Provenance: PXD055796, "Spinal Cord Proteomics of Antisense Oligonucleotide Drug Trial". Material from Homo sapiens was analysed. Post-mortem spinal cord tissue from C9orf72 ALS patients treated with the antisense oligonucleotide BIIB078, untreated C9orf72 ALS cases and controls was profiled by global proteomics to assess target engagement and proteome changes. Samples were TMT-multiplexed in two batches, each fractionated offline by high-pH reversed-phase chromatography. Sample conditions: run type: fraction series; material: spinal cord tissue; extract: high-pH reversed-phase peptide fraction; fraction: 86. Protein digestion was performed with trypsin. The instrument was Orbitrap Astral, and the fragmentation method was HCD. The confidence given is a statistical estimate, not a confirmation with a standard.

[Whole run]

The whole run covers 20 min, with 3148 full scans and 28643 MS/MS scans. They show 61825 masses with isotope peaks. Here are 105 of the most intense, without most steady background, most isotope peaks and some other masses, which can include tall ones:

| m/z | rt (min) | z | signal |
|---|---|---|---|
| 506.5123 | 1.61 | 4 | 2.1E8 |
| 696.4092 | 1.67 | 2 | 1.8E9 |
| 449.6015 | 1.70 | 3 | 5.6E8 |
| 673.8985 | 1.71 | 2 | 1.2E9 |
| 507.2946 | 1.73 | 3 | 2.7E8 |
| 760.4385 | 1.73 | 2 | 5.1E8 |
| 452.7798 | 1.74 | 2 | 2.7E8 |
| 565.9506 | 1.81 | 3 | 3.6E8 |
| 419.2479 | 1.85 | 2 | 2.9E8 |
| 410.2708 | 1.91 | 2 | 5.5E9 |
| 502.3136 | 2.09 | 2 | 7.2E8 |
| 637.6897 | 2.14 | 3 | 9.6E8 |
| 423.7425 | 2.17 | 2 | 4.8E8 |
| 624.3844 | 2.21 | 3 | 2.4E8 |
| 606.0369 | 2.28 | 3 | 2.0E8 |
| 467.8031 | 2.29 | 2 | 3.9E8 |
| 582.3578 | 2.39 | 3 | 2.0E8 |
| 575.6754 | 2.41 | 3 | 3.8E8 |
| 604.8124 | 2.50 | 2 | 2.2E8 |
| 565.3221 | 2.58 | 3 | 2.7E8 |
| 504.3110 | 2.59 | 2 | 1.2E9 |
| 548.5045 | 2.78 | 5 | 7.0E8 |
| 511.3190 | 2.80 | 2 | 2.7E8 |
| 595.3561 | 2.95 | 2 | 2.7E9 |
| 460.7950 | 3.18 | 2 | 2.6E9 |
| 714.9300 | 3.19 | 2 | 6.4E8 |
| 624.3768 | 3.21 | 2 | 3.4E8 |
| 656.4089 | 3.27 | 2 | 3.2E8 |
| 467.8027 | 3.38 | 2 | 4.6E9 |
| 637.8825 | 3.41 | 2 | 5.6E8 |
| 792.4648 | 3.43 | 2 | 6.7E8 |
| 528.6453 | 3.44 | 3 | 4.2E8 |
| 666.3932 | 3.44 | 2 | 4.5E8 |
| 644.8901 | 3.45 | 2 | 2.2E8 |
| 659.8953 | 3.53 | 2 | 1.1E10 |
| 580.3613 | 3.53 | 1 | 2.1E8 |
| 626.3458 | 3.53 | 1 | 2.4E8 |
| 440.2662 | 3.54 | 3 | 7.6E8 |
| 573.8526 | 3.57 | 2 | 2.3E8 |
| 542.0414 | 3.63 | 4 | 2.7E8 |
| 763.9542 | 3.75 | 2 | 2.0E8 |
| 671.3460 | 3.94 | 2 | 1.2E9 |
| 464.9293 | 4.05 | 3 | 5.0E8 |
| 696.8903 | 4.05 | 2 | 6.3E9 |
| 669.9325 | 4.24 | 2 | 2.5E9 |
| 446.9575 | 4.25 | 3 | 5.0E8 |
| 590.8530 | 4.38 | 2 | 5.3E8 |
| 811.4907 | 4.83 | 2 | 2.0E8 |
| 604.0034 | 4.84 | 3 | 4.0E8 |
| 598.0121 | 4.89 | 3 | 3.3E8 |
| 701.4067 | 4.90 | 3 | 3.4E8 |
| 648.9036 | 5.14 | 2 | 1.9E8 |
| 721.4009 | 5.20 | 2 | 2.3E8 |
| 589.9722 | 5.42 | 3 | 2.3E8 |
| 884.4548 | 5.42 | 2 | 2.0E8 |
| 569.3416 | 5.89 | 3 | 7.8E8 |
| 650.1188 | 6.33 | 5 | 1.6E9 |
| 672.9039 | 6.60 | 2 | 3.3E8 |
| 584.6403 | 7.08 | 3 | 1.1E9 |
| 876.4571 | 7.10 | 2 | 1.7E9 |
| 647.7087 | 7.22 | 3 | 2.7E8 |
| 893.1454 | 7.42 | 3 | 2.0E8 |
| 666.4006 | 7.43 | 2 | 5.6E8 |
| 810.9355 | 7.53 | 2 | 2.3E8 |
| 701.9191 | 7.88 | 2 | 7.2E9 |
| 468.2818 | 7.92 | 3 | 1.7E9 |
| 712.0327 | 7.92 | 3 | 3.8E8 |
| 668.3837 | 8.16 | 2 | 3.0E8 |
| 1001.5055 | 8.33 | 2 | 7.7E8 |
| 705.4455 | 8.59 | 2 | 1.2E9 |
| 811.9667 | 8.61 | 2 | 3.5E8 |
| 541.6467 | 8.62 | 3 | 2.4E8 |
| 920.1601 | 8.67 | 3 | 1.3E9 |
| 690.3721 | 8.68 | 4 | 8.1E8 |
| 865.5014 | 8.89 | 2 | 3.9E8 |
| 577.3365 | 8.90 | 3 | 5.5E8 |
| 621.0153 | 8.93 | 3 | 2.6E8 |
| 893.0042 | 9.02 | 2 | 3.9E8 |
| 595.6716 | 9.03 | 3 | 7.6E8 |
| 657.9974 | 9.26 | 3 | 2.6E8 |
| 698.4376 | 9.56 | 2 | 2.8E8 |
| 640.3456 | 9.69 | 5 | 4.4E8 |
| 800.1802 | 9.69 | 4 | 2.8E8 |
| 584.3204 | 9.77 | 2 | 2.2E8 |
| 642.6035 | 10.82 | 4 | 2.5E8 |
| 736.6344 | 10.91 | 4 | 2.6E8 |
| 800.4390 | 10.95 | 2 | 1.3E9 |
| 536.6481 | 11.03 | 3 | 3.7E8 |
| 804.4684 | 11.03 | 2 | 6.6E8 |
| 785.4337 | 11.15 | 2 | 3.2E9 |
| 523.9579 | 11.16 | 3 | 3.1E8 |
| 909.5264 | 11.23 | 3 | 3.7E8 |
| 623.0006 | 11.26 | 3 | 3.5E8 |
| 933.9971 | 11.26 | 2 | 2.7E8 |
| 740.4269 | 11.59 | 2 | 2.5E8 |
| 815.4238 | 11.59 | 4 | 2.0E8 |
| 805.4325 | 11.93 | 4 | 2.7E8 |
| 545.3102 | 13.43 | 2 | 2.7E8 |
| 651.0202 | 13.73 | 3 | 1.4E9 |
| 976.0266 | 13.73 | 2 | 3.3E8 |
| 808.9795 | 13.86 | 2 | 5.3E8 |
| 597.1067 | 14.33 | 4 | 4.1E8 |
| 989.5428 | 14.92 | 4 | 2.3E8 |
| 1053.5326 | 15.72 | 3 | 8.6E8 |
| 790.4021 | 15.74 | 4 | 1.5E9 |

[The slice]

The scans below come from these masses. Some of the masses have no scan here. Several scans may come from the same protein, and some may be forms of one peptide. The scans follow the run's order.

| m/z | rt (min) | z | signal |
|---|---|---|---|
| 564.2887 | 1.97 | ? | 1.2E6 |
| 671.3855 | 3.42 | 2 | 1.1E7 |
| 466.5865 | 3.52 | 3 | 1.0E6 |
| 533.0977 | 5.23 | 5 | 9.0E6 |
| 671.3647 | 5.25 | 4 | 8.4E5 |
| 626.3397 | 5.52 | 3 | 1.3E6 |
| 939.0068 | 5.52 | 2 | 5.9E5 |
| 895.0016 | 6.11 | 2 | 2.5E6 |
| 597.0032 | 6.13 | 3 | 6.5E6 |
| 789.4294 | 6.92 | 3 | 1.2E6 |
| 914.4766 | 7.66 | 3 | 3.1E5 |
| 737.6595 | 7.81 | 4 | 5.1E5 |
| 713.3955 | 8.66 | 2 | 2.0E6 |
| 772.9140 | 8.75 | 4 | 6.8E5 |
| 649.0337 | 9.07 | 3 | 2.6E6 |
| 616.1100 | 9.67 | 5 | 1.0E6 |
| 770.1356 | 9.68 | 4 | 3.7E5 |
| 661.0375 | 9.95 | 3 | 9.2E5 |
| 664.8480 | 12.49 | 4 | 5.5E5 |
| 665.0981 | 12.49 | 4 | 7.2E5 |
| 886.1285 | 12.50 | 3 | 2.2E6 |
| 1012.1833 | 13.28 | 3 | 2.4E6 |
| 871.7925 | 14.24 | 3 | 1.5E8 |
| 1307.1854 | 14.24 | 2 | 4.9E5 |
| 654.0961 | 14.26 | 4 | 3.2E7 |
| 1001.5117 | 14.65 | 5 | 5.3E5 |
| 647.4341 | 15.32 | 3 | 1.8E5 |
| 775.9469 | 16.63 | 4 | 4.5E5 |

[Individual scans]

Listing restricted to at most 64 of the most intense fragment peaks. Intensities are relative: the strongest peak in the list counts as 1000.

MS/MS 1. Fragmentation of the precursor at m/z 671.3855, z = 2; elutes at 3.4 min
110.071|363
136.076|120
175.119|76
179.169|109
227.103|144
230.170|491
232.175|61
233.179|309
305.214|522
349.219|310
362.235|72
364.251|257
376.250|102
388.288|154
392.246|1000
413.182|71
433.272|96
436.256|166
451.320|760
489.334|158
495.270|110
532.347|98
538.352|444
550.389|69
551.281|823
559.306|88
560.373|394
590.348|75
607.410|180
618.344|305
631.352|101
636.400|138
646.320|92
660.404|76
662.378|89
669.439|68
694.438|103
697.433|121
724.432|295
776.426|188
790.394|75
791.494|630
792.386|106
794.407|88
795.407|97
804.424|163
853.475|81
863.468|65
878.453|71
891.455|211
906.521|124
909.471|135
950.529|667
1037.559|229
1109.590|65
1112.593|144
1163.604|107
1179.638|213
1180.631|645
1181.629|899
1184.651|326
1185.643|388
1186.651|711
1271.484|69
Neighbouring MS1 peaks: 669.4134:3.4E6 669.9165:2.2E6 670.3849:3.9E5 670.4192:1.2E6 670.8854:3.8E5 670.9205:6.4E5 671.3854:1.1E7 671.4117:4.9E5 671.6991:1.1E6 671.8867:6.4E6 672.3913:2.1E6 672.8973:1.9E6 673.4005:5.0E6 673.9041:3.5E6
Fragment assignments: intact tag 305.214; b1 436.256; y1 451.320; y2 550.389; b2 551.281; y3 607.410; p-H2O++ 662.378; y4 694.438; y5 791.494; b5 792.386; b6 891.455; y6 906.521
Proposed peptide: [TMTpro]-MDPSGVK[TMTpro]
Match probability: 99%

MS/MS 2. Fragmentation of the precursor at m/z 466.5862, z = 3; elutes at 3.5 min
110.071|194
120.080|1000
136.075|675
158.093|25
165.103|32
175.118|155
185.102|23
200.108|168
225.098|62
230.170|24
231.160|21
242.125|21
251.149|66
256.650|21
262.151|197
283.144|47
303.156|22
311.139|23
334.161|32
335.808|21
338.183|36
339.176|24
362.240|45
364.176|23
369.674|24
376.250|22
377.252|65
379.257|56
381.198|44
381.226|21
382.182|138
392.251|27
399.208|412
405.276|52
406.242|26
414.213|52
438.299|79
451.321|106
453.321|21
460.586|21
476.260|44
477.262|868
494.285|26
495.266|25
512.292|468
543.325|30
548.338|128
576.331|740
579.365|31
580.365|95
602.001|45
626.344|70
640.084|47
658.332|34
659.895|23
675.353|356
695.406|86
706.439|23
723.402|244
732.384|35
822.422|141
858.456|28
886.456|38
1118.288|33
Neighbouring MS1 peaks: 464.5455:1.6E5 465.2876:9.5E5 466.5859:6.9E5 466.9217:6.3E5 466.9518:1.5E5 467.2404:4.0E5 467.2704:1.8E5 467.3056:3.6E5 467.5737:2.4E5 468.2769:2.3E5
Fragment assignments: Imm-H 110.071; Imm-F 120.080; Imm-Y 136.075; y1-NH3 158.093; y1 175.118; y3++ 200.108; int(HS) 225.098; int(LH) 251.149; y4++ 256.650; y2 262.151; int(FY-CO) 283.144; int(FY) 311.139; y5++ 338.183; b1 362.240; y3-H2O 381.198; y3-NH3 382.182; y3 399.208; int(YLH) 414.213; p-H2O+++ 460.586; b2 477.262; y4-H2O 494.285; y4-NH3 495.266; y4 512.292; a3 548.338; b3 576.331; y5-NH3 658.332; y5 675.353; a4 695.406; b4 723.402; y6 822.422; b5 886.456
Proposed peptide: [TMTpro]-GDVFYLHSR
Match probability: 99%

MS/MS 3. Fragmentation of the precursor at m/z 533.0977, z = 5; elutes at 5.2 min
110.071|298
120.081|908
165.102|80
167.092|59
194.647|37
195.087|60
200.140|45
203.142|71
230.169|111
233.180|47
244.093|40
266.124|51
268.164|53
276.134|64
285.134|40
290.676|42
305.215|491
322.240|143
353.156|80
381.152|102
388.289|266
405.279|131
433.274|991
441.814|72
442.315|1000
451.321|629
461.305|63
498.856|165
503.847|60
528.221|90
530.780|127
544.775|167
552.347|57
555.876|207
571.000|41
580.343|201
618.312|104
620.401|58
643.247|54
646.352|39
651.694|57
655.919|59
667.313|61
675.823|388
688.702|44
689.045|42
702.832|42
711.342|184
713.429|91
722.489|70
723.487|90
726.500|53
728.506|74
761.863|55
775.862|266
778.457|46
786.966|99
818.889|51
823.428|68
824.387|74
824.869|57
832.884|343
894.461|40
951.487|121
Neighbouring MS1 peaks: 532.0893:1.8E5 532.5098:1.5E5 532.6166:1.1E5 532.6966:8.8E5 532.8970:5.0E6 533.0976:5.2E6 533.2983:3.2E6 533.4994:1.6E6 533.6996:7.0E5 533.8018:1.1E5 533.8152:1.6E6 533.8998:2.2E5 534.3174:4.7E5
Fragment assignments: Imm-H 110.071; Imm-F 120.081; int(GH-CO) 167.092; int(GH) 195.087; int(QD) 244.093; int(AGH) 266.124; int(FQ) 276.134; int(HF) 285.134; intact tag 305.215; int(DAGH) 381.152; a1 405.279; b1 433.274; y2++ 442.315; y1 451.321; y3++ 498.856; b7++ 544.775; a2 552.347; y4++ 555.876; b2 580.343; b8++ 618.312; y5++ 620.401; y12+++ 651.694; y6++ 655.919; b9-NH3++ 667.313; b9++ 675.823; b10-NH3++ 702.832; b10++ 711.342; y7++ 713.429; b11++ 775.862; y8-NH3++ 778.457; y8++ 786.966; b4 823.428; b12++ 832.884; b5 894.461; b6 951.487
Proposed peptide: [TMTpro]-QFQDAGHFDAENIK[TMTpro]K[TMTpro] picked at isotope +1
Match probability: 99%

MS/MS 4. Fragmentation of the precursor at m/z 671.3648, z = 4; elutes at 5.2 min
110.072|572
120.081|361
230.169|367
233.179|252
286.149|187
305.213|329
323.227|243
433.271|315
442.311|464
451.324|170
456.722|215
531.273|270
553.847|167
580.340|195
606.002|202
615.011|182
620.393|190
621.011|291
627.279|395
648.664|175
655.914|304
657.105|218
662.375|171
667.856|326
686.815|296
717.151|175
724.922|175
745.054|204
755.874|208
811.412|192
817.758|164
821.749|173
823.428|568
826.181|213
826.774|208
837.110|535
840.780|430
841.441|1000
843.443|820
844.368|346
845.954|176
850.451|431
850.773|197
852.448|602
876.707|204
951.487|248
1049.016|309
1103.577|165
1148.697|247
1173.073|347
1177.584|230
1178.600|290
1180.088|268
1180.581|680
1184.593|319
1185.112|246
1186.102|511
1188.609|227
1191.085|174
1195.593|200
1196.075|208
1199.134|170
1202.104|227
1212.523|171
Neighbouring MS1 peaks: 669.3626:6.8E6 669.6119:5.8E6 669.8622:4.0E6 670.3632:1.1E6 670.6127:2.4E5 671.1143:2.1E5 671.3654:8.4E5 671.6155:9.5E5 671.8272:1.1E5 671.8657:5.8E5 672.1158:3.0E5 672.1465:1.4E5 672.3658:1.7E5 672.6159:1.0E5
Fragment assignments: Imm-H 110.072; Imm-F 120.081; intact tag 305.213; b1 433.271; y2++ 442.311; y1 451.324; b2 580.340; y5++ 620.393; y6++ 655.914; b9++ 686.815; b4 823.428; b6 951.487
Proposed peptide: [TMTpro]-QFQDAGHFDAENIK[TMTpro]K[TMTpro] + a sodium ion in place of a proton (+21.982 Da) (site open)
Match probability: 90%

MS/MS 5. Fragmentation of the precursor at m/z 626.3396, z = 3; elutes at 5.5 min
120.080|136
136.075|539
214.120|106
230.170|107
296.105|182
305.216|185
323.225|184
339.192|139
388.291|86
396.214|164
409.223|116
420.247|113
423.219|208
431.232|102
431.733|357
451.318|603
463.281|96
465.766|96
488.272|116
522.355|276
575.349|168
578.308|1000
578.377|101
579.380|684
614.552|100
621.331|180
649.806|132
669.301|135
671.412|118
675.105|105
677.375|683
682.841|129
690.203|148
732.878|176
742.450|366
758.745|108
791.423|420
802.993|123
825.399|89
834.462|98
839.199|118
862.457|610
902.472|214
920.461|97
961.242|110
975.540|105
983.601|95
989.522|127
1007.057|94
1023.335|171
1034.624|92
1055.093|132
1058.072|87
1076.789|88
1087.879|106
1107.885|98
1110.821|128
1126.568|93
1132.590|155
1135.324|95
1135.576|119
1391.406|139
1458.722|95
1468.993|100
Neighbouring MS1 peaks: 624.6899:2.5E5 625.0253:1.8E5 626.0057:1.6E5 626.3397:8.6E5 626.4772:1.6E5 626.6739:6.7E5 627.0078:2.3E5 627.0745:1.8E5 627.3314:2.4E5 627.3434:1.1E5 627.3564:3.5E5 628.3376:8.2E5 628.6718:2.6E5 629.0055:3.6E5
Fragment assignments: Imm-Y 136.075; int(VN) 214.120; intact tag 305.216; b1 420.247; y1 451.318; y2 522.355; b3 578.308; y3 579.380; b4 677.375; y4 742.450; b5 791.423; a6 834.462; b6 862.457; y5 902.472; b7 975.540; b8 1135.576
Proposed peptide: [TMTpro]-DSAVNAIC[Carbamidomethyl]YGAK[TMTpro]
Match probability: 99%

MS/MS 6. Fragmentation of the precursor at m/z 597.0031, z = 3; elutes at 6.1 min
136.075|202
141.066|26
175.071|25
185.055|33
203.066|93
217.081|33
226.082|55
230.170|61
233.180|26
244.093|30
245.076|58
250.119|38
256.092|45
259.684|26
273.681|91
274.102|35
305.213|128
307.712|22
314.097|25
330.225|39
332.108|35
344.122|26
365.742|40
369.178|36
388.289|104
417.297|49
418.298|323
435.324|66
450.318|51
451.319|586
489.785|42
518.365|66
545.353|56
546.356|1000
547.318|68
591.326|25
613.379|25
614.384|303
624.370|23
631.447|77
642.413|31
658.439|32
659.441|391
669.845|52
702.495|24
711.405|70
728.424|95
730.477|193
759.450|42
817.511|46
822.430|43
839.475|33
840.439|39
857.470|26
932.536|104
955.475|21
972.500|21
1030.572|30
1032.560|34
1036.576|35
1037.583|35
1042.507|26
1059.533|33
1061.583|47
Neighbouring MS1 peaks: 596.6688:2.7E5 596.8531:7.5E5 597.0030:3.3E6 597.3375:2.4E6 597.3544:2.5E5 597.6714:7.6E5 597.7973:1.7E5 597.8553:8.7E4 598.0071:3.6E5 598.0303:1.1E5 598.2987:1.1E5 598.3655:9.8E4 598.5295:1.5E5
Fragment assignments: Imm-Y 136.075; int(SD-CO) 175.071; int(SD-H2O) 185.055; int(SD) 203.066; int(DE-CO) 217.081; int(EN-H2O) 226.082; int(EN) 244.093; int(DE) 245.076; int(ASD-H2O) 256.092; int(ASD) 274.102; intact tag 305.213; int(SDE-H2O) 314.097; int(SDE) 332.108; b1 418.298; y1 451.319; a2 518.365; b2 546.356; p-NH3+++ 591.326; y2 614.384; a3 631.447; b3-NH3 642.413; b3 659.441; y3-NH3 711.405; y3 728.424; b4 730.477; b5 817.511; y4-NH3 840.439; y4 857.470; b6 932.536; y5-NH3 955.475; y5 972.500; y6-NH3 1042.507; y6 1059.533; b7 1061.583
Proposed peptide: [TMTpro]-LQIASDENYK[TMTpro]
Match probability: 99%

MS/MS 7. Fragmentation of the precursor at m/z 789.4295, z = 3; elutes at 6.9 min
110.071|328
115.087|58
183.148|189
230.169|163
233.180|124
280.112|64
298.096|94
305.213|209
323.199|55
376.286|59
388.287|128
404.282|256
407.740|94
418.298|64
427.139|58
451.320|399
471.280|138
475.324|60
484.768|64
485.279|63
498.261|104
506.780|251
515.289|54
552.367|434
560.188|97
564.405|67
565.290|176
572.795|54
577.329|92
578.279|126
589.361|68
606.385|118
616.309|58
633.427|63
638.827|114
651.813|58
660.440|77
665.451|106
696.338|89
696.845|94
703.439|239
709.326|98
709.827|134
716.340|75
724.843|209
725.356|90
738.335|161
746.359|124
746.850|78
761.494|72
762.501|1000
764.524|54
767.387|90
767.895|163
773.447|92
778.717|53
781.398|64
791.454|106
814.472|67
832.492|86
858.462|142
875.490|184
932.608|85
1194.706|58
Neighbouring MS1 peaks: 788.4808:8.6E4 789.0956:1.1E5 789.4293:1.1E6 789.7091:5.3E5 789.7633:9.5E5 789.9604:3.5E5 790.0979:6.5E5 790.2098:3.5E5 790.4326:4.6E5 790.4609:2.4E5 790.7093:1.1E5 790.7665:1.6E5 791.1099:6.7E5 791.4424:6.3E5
Fragment assignments: Imm-H 110.071; int(HC[Carbamidomethyl]) 298.096; intact tag 305.213; a1 376.286; b1 404.282; int(EHC[Carbamidomethyl]) 427.139; y1 451.320; b2 475.324; b6-NH3++ 498.261; b6++ 506.780; y2 552.367; int(HC[Carbamidomethyl]FD) 560.188; b7-NH3++ 578.279; b3 589.361; b8-NH3++ 651.813; y3 665.451; b9-NH3++ 709.326; b9-NH3++ isotope 709.827; b10++ 746.359; y4 762.501; b5-NH3 858.462; b5 875.490; y6 932.608; y8 1194.706
Proposed peptide: [TMTpro]-VANR[Deamidated]EHC[Carbamidomethyl]FDGIPITK[TMTpro]
Match probability: 80%
Also possible: [TMTpro]-VAN[Deamidated]REHC[Carbamidomethyl]FDGIPITK[TMTpro] (5%)
These differ only in where the modification sits.

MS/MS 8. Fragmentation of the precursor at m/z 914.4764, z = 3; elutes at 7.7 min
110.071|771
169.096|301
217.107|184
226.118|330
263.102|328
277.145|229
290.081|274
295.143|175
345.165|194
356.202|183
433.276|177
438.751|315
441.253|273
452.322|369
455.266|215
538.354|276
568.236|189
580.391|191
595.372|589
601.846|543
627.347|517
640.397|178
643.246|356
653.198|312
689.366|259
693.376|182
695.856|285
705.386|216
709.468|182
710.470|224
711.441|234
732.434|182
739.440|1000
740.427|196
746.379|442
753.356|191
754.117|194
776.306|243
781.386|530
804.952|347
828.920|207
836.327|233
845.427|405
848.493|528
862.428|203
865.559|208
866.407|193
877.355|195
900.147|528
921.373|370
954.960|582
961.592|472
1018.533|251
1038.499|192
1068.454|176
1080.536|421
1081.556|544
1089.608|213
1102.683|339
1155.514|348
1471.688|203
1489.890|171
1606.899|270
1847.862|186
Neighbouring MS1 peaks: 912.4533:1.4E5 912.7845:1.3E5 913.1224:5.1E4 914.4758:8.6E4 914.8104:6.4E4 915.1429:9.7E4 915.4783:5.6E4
Fragment assignments: Imm-H 110.071; b5++ 438.751; y2 538.354; y3 595.372; a4 711.441; b4 739.440; b10++ 746.379; y7 961.592
Proposed peptide: [TMTpro]-SAYLHPQQFDC[Carbamidomethyl]EPGVLGSK[TMTpro]
Match probability: 90%

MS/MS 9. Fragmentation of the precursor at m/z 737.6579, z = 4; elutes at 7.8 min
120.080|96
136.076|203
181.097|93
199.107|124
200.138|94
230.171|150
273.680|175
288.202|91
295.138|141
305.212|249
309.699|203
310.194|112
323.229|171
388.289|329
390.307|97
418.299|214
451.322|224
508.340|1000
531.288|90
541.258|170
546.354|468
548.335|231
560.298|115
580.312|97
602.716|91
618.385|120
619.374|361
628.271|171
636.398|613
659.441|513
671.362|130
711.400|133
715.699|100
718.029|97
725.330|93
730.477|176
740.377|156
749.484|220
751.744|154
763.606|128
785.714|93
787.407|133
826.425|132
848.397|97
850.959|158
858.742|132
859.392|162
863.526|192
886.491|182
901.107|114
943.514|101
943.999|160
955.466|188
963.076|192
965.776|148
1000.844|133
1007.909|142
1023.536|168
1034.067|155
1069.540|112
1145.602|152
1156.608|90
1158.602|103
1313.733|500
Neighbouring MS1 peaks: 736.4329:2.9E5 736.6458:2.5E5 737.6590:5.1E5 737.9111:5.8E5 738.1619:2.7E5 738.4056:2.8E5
Relative to scan 6, this peptide measures about 1158.62 Da heavier. Recurring here: scan 6's b1, b2, b3, b4 and y1.
Fragment assignments: Imm-Y 136.076; int(PT-H2O) 181.097; int(PT) 199.107; intact tag 305.212; y3-NH3++ 310.194; a1 390.307; b1 418.299; y1 451.322; y2 508.340; b2 546.354; int(K[TMTpro]D) 548.335; y8-NH3++ 580.312; y3-H2O 618.385; y3-NH3 619.374; y3 636.398; b3 659.441; int(N[Deamidated]YK[TMTpro]) 711.400; b4 730.477; y4 749.484; int(N[Deamidated]YK[TMTpro]D) 826.425; y5 863.526; b10++ 886.491; b11++ 943.999; b15++ 1156.608; b8-H2O 1158.602
Proposed peptide: [TMTpro]-LQIASDEN[Deamidated]YK[TMTpro]DPTNLQGK[TMTpro]
Match probability: 95%

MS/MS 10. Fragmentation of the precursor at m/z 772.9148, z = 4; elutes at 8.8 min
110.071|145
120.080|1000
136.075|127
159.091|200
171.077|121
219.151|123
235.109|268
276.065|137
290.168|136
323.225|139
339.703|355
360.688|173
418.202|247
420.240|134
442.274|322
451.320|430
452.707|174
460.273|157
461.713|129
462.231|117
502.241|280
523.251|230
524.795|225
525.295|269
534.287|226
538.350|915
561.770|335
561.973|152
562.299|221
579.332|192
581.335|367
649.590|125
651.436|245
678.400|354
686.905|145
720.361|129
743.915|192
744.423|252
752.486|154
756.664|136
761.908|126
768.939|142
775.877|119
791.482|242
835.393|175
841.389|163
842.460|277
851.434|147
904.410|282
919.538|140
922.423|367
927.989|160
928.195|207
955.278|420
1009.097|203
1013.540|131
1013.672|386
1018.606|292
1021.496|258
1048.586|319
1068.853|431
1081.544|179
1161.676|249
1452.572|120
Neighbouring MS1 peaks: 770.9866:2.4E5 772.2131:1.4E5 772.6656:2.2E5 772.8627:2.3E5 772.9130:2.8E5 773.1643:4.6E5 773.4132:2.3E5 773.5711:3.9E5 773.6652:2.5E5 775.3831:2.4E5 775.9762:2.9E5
Fragment assignments: Imm-H 110.071; Imm-F 120.080; int(C[Carbamidomethyl]D) 276.065; b2++ 290.168; b3++ 339.703; b8+++ 420.240; b1 442.274; y1 451.320; b5++ 460.273; int(NTFV) 462.231; b6++ 524.795; b6++ isotope 525.295; b11+++ 534.287; y2 538.350; y8-H2O++ 562.299; b2 579.332; b7++ 581.335; y3 651.436; b3 678.400; b10++ 743.915; b10++ isotope 744.423; y4 752.486; b4 791.482; b12-H2O++ 842.460; b5 919.538; b6 1048.586; b7 1161.676
Proposed peptide: [TMTpro]-HHVIQELPLDNTFVGGC[Carbamidomethyl]DTLSK[TMTpro]
Match probability: 99%

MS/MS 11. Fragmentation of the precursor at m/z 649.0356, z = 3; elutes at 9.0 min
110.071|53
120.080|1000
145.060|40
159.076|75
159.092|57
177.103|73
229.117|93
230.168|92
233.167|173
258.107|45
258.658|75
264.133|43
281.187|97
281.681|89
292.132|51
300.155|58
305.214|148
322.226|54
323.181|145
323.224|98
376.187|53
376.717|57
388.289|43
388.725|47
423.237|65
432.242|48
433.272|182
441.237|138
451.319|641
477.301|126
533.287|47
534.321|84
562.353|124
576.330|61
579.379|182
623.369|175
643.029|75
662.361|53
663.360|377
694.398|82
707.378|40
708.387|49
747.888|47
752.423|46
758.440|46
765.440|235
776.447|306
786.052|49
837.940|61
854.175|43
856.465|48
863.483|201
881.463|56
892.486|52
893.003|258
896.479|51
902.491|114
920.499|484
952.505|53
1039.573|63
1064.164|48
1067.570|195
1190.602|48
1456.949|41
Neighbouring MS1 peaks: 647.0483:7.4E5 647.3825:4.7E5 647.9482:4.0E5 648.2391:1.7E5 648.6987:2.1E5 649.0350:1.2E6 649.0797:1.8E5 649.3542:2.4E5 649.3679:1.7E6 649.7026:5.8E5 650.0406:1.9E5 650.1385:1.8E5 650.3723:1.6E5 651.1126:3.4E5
Fragment assignments: Imm-F 120.080; int(SG) 145.060; int(LD) 229.117; y2-NH3++ 281.681; int(LDA) 300.155; intact tag 305.214; int(FLD) 376.187; b1 433.272; y1 451.319; b2 534.321; y2-NH3 562.353; y2 579.379; p-H2O+++ 643.029; b3 663.360; b4-H2O 758.440; y4 765.440; b4 776.447; b5 863.483; b6-H2O 902.491; b6 920.499; a7 1039.573; b7 1067.570
Proposed peptide: [TMTpro]-QTELSGFLDAQK[TMTpro]
Match probability: 99%

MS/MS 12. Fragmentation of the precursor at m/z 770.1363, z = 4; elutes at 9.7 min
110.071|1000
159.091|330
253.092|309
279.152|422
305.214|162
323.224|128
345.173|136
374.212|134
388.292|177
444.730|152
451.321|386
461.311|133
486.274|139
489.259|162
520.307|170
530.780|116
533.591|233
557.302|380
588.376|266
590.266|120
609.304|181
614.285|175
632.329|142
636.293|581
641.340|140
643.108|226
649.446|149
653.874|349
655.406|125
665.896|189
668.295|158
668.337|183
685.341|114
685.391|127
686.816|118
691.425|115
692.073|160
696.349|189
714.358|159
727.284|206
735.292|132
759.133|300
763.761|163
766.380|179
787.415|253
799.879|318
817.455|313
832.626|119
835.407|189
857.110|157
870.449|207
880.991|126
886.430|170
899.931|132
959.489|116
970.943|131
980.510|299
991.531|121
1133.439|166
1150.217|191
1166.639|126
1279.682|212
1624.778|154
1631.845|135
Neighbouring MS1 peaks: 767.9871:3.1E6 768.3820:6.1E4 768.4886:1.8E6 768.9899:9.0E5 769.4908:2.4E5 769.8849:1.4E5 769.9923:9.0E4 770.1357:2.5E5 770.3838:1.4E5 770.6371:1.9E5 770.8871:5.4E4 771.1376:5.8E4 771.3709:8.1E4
Fragment assignments: Imm-H 110.071; Imm-W 159.091; int(HD) 253.092; b2++ 279.152; intact tag 305.214; b5++ 444.730; y1 451.321; b11+++ 533.591; b2 557.302; y2 588.376; b8++ 636.293; y3-NH3 685.391; b4 787.415; b11++ 799.879; y4 817.455; b12++ 835.407; b5-H2O 870.449; y19+++ 886.430; y5 980.510; y7 1279.682
Proposed peptide: [TMTpro]-DHMVTMHDVLDAQWLYDNHK[TMTpro] picked at isotope +1
Match probability: 99%

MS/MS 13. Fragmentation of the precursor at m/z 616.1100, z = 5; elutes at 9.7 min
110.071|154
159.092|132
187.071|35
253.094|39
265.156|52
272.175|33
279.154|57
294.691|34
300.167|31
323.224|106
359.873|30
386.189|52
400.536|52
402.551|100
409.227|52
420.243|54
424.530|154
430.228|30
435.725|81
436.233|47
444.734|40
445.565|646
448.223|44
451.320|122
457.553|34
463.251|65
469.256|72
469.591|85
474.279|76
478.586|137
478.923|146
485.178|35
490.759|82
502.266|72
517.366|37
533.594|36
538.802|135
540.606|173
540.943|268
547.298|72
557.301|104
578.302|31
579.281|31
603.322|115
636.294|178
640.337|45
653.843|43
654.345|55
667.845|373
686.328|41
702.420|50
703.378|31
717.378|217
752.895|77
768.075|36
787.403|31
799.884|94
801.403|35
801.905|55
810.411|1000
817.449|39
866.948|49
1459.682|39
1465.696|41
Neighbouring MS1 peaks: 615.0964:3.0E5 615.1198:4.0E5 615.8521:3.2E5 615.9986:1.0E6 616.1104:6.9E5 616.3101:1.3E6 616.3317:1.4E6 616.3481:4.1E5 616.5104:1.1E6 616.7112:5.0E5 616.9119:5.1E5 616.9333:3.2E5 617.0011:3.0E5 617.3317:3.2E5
Fragment assignments: Imm-H 110.071; Imm-W 159.092; b2++ 279.154; y2++ 294.691; b7+++ 386.189; y4++ 409.227; b1 420.243; b8+++ 424.530; b5-H2O++ 435.725; b5++ 444.734; y1 451.320; b9+++ 457.553; int(TMHD) 485.178; y5++ 490.759; b11+++ 533.594; y6++ 547.298; b2 557.301; b8++ 636.294; y7++ 640.337; y3 702.420; b4 787.403; b11++ 799.884; y4 817.449; b10-H2O 1465.696
Proposed peptide: [TMTpro]-DHMVTMHDVLDAQWLYDNHK[TMTpro]
Match probability: 99%

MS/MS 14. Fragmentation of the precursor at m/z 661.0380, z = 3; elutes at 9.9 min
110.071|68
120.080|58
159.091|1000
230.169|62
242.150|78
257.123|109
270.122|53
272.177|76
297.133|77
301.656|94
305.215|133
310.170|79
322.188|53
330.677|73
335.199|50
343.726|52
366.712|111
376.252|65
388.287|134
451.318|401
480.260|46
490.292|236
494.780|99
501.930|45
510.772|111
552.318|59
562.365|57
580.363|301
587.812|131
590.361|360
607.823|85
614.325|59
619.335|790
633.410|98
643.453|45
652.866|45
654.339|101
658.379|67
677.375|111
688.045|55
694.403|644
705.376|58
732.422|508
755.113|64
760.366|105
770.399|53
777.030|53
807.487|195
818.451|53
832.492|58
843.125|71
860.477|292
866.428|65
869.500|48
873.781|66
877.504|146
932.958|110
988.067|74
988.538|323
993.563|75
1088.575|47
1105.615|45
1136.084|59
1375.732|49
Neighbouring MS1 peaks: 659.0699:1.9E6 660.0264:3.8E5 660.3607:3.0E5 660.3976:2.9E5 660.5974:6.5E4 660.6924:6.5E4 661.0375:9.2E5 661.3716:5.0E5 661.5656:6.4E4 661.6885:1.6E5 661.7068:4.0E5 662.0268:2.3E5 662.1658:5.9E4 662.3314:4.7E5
Fragment assignments: Imm-W 159.091; int(LQ) 242.150; int(QQ) 257.123; intact tag 305.215; b1 376.252; y1 451.318; b2 490.292; y6-H2O++ 552.318; y2 580.363; b3 619.335; y3-NH3 677.375; y3 694.403; b4 732.422; y4 807.487; b5 860.477; b6 988.538; y5 993.563
Proposed peptide: [TMTpro]-ANELQQWINEK[TMTpro]
Match probability: 99%

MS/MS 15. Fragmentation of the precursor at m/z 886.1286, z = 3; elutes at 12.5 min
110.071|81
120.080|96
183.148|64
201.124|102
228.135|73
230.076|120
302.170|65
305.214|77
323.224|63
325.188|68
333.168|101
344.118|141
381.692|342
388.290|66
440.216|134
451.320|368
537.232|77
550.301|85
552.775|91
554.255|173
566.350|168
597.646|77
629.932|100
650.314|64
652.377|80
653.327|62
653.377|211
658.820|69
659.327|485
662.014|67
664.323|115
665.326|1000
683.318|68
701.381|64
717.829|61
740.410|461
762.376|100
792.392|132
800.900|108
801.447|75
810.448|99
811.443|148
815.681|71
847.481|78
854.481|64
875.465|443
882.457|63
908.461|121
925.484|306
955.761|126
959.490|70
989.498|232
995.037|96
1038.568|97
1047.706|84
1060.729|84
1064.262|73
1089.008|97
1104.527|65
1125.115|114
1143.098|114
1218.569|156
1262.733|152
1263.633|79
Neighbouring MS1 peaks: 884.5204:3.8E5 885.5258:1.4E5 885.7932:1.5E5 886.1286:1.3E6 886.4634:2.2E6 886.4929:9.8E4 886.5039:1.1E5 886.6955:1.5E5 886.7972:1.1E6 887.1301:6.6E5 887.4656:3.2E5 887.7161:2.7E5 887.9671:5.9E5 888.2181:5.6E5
Fragment assignments: int(VT) 201.124; int(LN) 228.135; int(ND) 230.076; int(TSL) 302.170; intact tag 305.214; int(PLN) 325.188; int(NDN) 344.118; int(DPLN) 440.216; y1 451.320; b2 550.301; int(PLNDN) 554.255; y2 566.350; int(PLNDNV) 653.327; y3 653.377; b3 665.326; y4 740.410; b4 762.376; y5 811.443; b5 875.465; y14-H2O++ 882.457; y6-NH3 908.461; y6 925.484; b6 989.498; y7 1038.568; b7 1104.527; b8 1218.569
Proposed peptide: [TMTpro]-NMDPLNDNVTSLLNASSDK[TMTpro]
Match probability: 99%

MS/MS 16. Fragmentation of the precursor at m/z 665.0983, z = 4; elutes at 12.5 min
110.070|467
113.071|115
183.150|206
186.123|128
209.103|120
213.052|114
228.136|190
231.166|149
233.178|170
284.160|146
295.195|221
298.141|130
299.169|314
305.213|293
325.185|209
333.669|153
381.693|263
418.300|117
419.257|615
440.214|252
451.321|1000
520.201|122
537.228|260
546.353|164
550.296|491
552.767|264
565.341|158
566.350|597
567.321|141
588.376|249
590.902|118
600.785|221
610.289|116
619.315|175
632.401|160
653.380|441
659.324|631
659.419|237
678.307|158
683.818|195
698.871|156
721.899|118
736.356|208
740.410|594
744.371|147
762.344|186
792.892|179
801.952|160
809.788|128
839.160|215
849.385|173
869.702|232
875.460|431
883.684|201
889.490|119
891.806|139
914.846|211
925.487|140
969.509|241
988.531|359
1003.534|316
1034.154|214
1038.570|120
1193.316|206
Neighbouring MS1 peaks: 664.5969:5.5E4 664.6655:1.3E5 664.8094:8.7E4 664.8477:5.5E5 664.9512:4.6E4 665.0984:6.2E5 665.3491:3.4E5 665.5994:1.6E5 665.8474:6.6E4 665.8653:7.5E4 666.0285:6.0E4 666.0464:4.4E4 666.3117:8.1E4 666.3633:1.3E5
Fragment assignments: int(LNA) 299.169; intact tag 305.213; int(PLN) 325.185; b1 419.257; int(DPLN) 440.214; y1 451.321; b2 550.296; y2 566.350; y8-H2O++ 567.321; y3 653.380; y4 740.410; b4-H2O 744.371; b5 875.460; y6 925.487; y7 1038.570
Proposed peptide: [TMTpro]-NMDPLNDNVTSLLNASSDK[TMTpro] picked at isotope +1
Match probability: 98%

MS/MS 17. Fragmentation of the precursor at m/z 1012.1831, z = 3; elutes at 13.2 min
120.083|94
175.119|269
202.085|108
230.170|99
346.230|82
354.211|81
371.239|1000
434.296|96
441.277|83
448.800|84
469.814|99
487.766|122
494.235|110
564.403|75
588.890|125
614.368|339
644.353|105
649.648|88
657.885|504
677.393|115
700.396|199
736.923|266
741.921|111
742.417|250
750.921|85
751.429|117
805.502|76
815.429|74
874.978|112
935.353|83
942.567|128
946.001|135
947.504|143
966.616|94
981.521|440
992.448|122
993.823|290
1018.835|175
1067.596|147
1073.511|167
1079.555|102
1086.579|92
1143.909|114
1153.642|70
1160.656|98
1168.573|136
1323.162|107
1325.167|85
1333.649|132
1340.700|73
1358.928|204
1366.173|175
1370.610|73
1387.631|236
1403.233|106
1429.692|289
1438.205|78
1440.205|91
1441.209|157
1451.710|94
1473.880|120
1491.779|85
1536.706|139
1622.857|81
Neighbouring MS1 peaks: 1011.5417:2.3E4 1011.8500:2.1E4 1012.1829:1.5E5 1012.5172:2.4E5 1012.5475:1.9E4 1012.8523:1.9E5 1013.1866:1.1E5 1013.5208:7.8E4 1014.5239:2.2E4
Fragment assignments: Imm-F 120.083; y1 175.119; y3-NH3 354.211; y3 371.239; b6++ 614.368; b7++ 657.885; y6 700.396; b8-H2O++ 741.921; b8-NH3++ 742.417; b8++ 750.921; b8++ isotope 751.429; y7 815.429; b11++ 946.001; b4 966.616; b12++ 981.521; y9 1073.511; y12-NH3 1370.610; y12 1387.631
Proposed peptide: [TMTpro]-K[TMTpro]ASAFNSWFENAEEDLTDPVR
Match probability: 99%

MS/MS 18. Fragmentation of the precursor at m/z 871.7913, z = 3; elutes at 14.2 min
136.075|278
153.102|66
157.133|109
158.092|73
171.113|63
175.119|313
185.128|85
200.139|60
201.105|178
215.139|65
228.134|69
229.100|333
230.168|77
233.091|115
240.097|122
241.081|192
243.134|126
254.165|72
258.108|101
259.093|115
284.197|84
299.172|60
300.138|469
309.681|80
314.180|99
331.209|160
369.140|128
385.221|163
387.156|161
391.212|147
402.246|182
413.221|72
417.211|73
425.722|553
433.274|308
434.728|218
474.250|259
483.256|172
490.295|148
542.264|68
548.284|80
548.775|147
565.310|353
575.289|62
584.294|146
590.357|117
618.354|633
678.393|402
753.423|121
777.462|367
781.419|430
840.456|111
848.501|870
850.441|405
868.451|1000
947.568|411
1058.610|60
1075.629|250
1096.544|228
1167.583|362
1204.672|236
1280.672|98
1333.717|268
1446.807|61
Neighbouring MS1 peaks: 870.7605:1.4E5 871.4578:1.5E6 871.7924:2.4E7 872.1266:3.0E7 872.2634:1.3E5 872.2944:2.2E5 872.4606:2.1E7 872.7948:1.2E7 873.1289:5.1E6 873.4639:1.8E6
Fragment assignments: Imm-Y 136.075; int(AI-CO) 157.133; y1-NH3 158.092; int(VA) 171.113; y1 175.119; int(AI) 185.128; int(QV-CO) 200.139; int(PM-CO) 201.105; int(IE-CO) 215.139; int(QV) 228.134; int(PM) 229.100; int(EQ-H2O) 240.097; int(EE-H2O) 241.081; int(IE) 243.134; int(EQ) 258.108; int(EE) 259.093; int(AVI) 284.197; int(QVA) 299.172; int(PMA) 300.138; y3-NH3 314.180; y3 331.209; y4-NH3 385.221; y4 402.246; int(PMAI) 413.221; b1 433.274; b2 490.295; int(PMAIE) 542.264; y5-NH3 548.284; y5 565.310; a3 590.357; b3 618.354; y6 678.393; a4 753.423; y7 777.462; b4 781.419; a5 840.456; y8 848.501; b5-H2O 850.441; b5 868.451; y9 947.568; y10-NH3 1058.610; y10 1075.629; b7 1096.544; b8 1167.583; y11 1204.672; b9 1280.672; y12 1333.717; y13 1446.807
Proposed peptide: [TMTpro]-QGQYSPMAIEEQVAVIYAGVR
Match probability: 99%

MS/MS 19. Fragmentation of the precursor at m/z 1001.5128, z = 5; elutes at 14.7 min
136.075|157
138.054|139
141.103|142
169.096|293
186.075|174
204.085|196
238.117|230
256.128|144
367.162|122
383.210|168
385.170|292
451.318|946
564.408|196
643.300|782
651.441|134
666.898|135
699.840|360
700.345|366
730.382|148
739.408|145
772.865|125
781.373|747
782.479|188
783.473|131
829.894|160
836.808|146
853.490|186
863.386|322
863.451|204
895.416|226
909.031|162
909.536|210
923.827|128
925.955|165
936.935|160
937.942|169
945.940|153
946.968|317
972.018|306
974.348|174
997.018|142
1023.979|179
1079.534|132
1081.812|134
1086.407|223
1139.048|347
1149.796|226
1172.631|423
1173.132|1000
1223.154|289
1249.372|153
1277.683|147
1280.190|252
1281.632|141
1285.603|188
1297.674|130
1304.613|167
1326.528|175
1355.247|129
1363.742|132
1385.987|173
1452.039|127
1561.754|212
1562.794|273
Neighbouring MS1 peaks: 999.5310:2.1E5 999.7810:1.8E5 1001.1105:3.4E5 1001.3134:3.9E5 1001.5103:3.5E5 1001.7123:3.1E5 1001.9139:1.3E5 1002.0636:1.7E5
Fragment assignments: Imm-Y 136.075; int(TPG-H2O) 238.117; int(TPG) 256.128; int(PGTE) 385.170; y1 451.318; y2 564.408; b8++ 643.300; y3 651.441; b9++ 699.840; b9++ isotope 700.345; b10-NH3++ 772.865; b10++ 781.373; y4 782.479; b11++ 829.894; b12++ 895.416; y14++ 909.031; y14++ isotope 909.536; b13-H2O++ 936.935; b13++ 945.940; y18++ 1172.631; y18++ isotope 1173.132; y19++ 1223.154; b8 1285.603; y22-NH3++ 1355.247; y22++ 1363.742; b10 1561.754
Proposed peptide: [TMTpro]-RSDSYQEDIYPMTPGTEPALTPDEWLGGINRDPVLMSLK[TMTpro] picked at isotope +3
Match probability: 90%

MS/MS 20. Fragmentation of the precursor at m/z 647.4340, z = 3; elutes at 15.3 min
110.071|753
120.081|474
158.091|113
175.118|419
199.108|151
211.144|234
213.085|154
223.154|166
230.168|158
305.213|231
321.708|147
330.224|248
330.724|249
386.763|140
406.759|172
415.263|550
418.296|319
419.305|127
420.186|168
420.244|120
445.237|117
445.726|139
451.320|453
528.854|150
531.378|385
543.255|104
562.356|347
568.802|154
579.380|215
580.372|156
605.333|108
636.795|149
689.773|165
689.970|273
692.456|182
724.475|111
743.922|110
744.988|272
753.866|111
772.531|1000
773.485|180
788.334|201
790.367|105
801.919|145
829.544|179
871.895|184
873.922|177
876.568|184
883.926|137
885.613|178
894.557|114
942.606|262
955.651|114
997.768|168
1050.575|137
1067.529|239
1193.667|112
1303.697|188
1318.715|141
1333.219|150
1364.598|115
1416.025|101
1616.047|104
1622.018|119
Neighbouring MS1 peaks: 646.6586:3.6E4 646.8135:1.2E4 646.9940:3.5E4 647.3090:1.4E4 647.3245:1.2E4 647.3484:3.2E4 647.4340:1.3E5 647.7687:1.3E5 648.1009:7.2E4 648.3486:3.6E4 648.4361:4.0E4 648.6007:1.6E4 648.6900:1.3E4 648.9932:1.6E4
Fragment assignments: Imm-H 110.071; intact tag 305.213; y4-NH3++ 406.759; y4++ 415.263; b1 418.296; y1 451.320; b2 531.378; y2-NH3 562.356; y2 579.380; y3 692.456; b4 772.531; b5 885.613; y5 942.606
Proposed peptide: [TMTpro]-LIQLLLLHLQK[TMTpro]
Match probability: 99%

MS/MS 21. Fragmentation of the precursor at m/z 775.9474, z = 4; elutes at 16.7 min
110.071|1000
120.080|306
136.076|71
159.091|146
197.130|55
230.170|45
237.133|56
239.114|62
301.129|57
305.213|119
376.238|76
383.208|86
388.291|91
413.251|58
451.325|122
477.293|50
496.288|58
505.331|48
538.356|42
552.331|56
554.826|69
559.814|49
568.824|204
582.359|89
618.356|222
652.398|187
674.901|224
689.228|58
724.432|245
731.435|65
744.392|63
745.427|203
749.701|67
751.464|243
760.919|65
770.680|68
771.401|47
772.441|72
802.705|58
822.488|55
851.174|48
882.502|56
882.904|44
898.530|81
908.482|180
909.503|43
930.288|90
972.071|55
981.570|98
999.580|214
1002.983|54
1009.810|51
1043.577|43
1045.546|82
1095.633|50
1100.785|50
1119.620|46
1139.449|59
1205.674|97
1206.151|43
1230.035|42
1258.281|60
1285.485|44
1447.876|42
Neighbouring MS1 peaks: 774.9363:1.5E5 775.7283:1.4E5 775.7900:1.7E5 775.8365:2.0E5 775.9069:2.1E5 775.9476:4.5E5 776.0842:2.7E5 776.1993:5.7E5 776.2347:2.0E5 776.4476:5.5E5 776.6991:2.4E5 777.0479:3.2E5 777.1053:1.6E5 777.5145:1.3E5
Fragment assignments: Imm-H 110.071; Imm-F 120.080; Imm-Y 136.076; Imm-W 159.091; int(VP) 197.130; int(HV) 237.133; int(TH) 239.114; int(HY) 301.129; intact tag 305.213; int(PVW) 383.208; int(WII) 413.251; y1 451.325; int(PVWI) 496.288; b2 505.331; b7-H2O++ 559.814; b7++ 568.824; y2 582.359; b8++ 618.356; b3 652.398; b9++ 674.901; b10++ 724.432; y3 745.427; b4 751.464; b12++ 822.488; b5 898.530; y4 908.482; b14++ 972.071; b6-H2O 981.570; b6 999.580; y5 1045.546; b10 1447.876
Proposed peptide: [TMTpro]-SIFVFTHVLVPVWIIHYYMK[TMTpro]
Match probability: 99%

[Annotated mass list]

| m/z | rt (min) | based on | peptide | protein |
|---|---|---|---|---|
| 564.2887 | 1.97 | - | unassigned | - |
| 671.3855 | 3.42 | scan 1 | [TMTpro]-MDPSGVK[TMTpro] | SPTAN1 |
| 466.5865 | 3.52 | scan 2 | [TMTpro]-GDVFYLHSR | ATP5F1A |
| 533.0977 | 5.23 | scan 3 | [TMTpro]-QFQDAGHFDAENIK[TMTpro]K[TMTpro] picked at isotope +1 | SPTAN1 |
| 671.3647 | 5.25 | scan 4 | [TMTpro]-QFQDAGHFDAENIK[TMTpro]K[TMTpro], carrying a sodium ion in place of a proton (+21.982 Da) at an undetermined site | SPTAN1 |
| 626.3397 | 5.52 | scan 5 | [TMTpro]-DSAVNAIC[Carbamidomethyl]YGAK[TMTpro] | DKC1 |
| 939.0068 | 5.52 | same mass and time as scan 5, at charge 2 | [TMTpro]-DSAVNAIC[Carbamidomethyl]YGAK[TMTpro] | DKC1 |
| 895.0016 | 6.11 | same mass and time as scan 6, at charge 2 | [TMTpro]-LQIASDENYK[TMTpro] | SPTAN1 |
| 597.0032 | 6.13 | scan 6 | [TMTpro]-LQIASDENYK[TMTpro] | SPTAN1 |
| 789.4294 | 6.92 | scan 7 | [TMTpro]-VANR[Deamidated]EHC[Carbamidomethyl]FDGIPITK[TMTpro] (site uncertain) | CORO2B |
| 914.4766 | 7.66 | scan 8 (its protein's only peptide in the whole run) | [TMTpro]-SAYLHPQQFDC[Carbamidomethyl]EPGVLGSK[TMTpro] | TRIM26 (rests on one peptide) |
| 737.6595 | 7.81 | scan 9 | [TMTpro]-LQIASDEN[Deamidated]YK[TMTpro]DPTNLQGK[TMTpro] | SPTAN1 |
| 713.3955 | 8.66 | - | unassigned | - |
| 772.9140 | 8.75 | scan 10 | [TMTpro]-HHVIQELPLDNTFVGGC[Carbamidomethyl]DTLSK[TMTpro] | PCDH9 |
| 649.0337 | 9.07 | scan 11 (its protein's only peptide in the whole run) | [TMTpro]-QTELSGFLDAQK[TMTpro] | S100A1 (rests on one peptide) |
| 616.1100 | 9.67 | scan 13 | [TMTpro]-DHMVTMHDVLDAQWLYDNHK[TMTpro] | DKC1 |
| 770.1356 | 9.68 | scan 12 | [TMTpro]-DHMVTMHDVLDAQWLYDNHK[TMTpro] picked at isotope +1 | DKC1 |
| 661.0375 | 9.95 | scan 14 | [TMTpro]-ANELQQWINEK[TMTpro] | SPTAN1 |
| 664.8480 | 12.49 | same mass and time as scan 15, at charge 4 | [TMTpro]-NMDPLNDNVTSLLNASSDK[TMTpro] | MYH11 |
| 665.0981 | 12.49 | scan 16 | [TMTpro]-NMDPLNDNVTSLLNASSDK[TMTpro] picked at isotope +1 | MYH11 |
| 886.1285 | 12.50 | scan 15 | [TMTpro]-NMDPLNDNVTSLLNASSDK[TMTpro] | MYH11 |
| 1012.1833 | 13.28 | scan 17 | [TMTpro]-K[TMTpro]ASAFNSWFENAEEDLTDPVR | SPTAN1 |
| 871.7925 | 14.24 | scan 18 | [TMTpro]-QGQYSPMAIEEQVAVIYAGVR | ATP5F1A |
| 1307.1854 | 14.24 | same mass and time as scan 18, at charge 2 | [TMTpro]-QGQYSPMAIEEQVAVIYAGVR | ATP5F1A |
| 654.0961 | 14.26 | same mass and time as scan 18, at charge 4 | [TMTpro]-QGQYSPMAIEEQVAVIYAGVR | ATP5F1A |
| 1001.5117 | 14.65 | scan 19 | [TMTpro]-RSDSYQEDIYPMTPGTEPALTPDEWLGGINRDPVLMSLK[TMTpro] picked at isotope +3 | CORO2B |
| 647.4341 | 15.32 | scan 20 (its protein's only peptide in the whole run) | [TMTpro]-LIQLLLLHLQK[TMTpro] | INTS5 (rests on one peptide) |
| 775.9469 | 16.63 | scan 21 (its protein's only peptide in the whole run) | [TMTpro]-SIFVFTHVLVPVWIIHYYMK[TMTpro] | NDUFB6 (rests on one peptide) |

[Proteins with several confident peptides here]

- Scans 1, 3, 4, 6, 9, 14 and 17: 6 peptides of Spectrin alpha chain, non-erythrocytic 1 (SPTAN1, Q13813). These scans cover residues 1-7, 64-81, 743-757, 1100-1110 and 2099-2119 of its 2472 residues.
- Scans 2 and 18: 2 peptides of ATP synthase F(1) complex subunit alpha, mitochondrial (ATP5F1A, P25705). These scans cover residues 339-347 and 473-493 of its 553 residues.
- Scans 5, 12 and 13: 2 peptides of H/ACA ribonucleoprotein complex subunit DKC1 (DKC1, O60832). These scans cover residues 258-277 and 303-314 of its 514 residues.
- Scans 7 and 19: 2 peptides of Coronin-2B (CORO2B, Q9UQ03). These scans cover residues 24-38 and 360-398 of its 480 residues.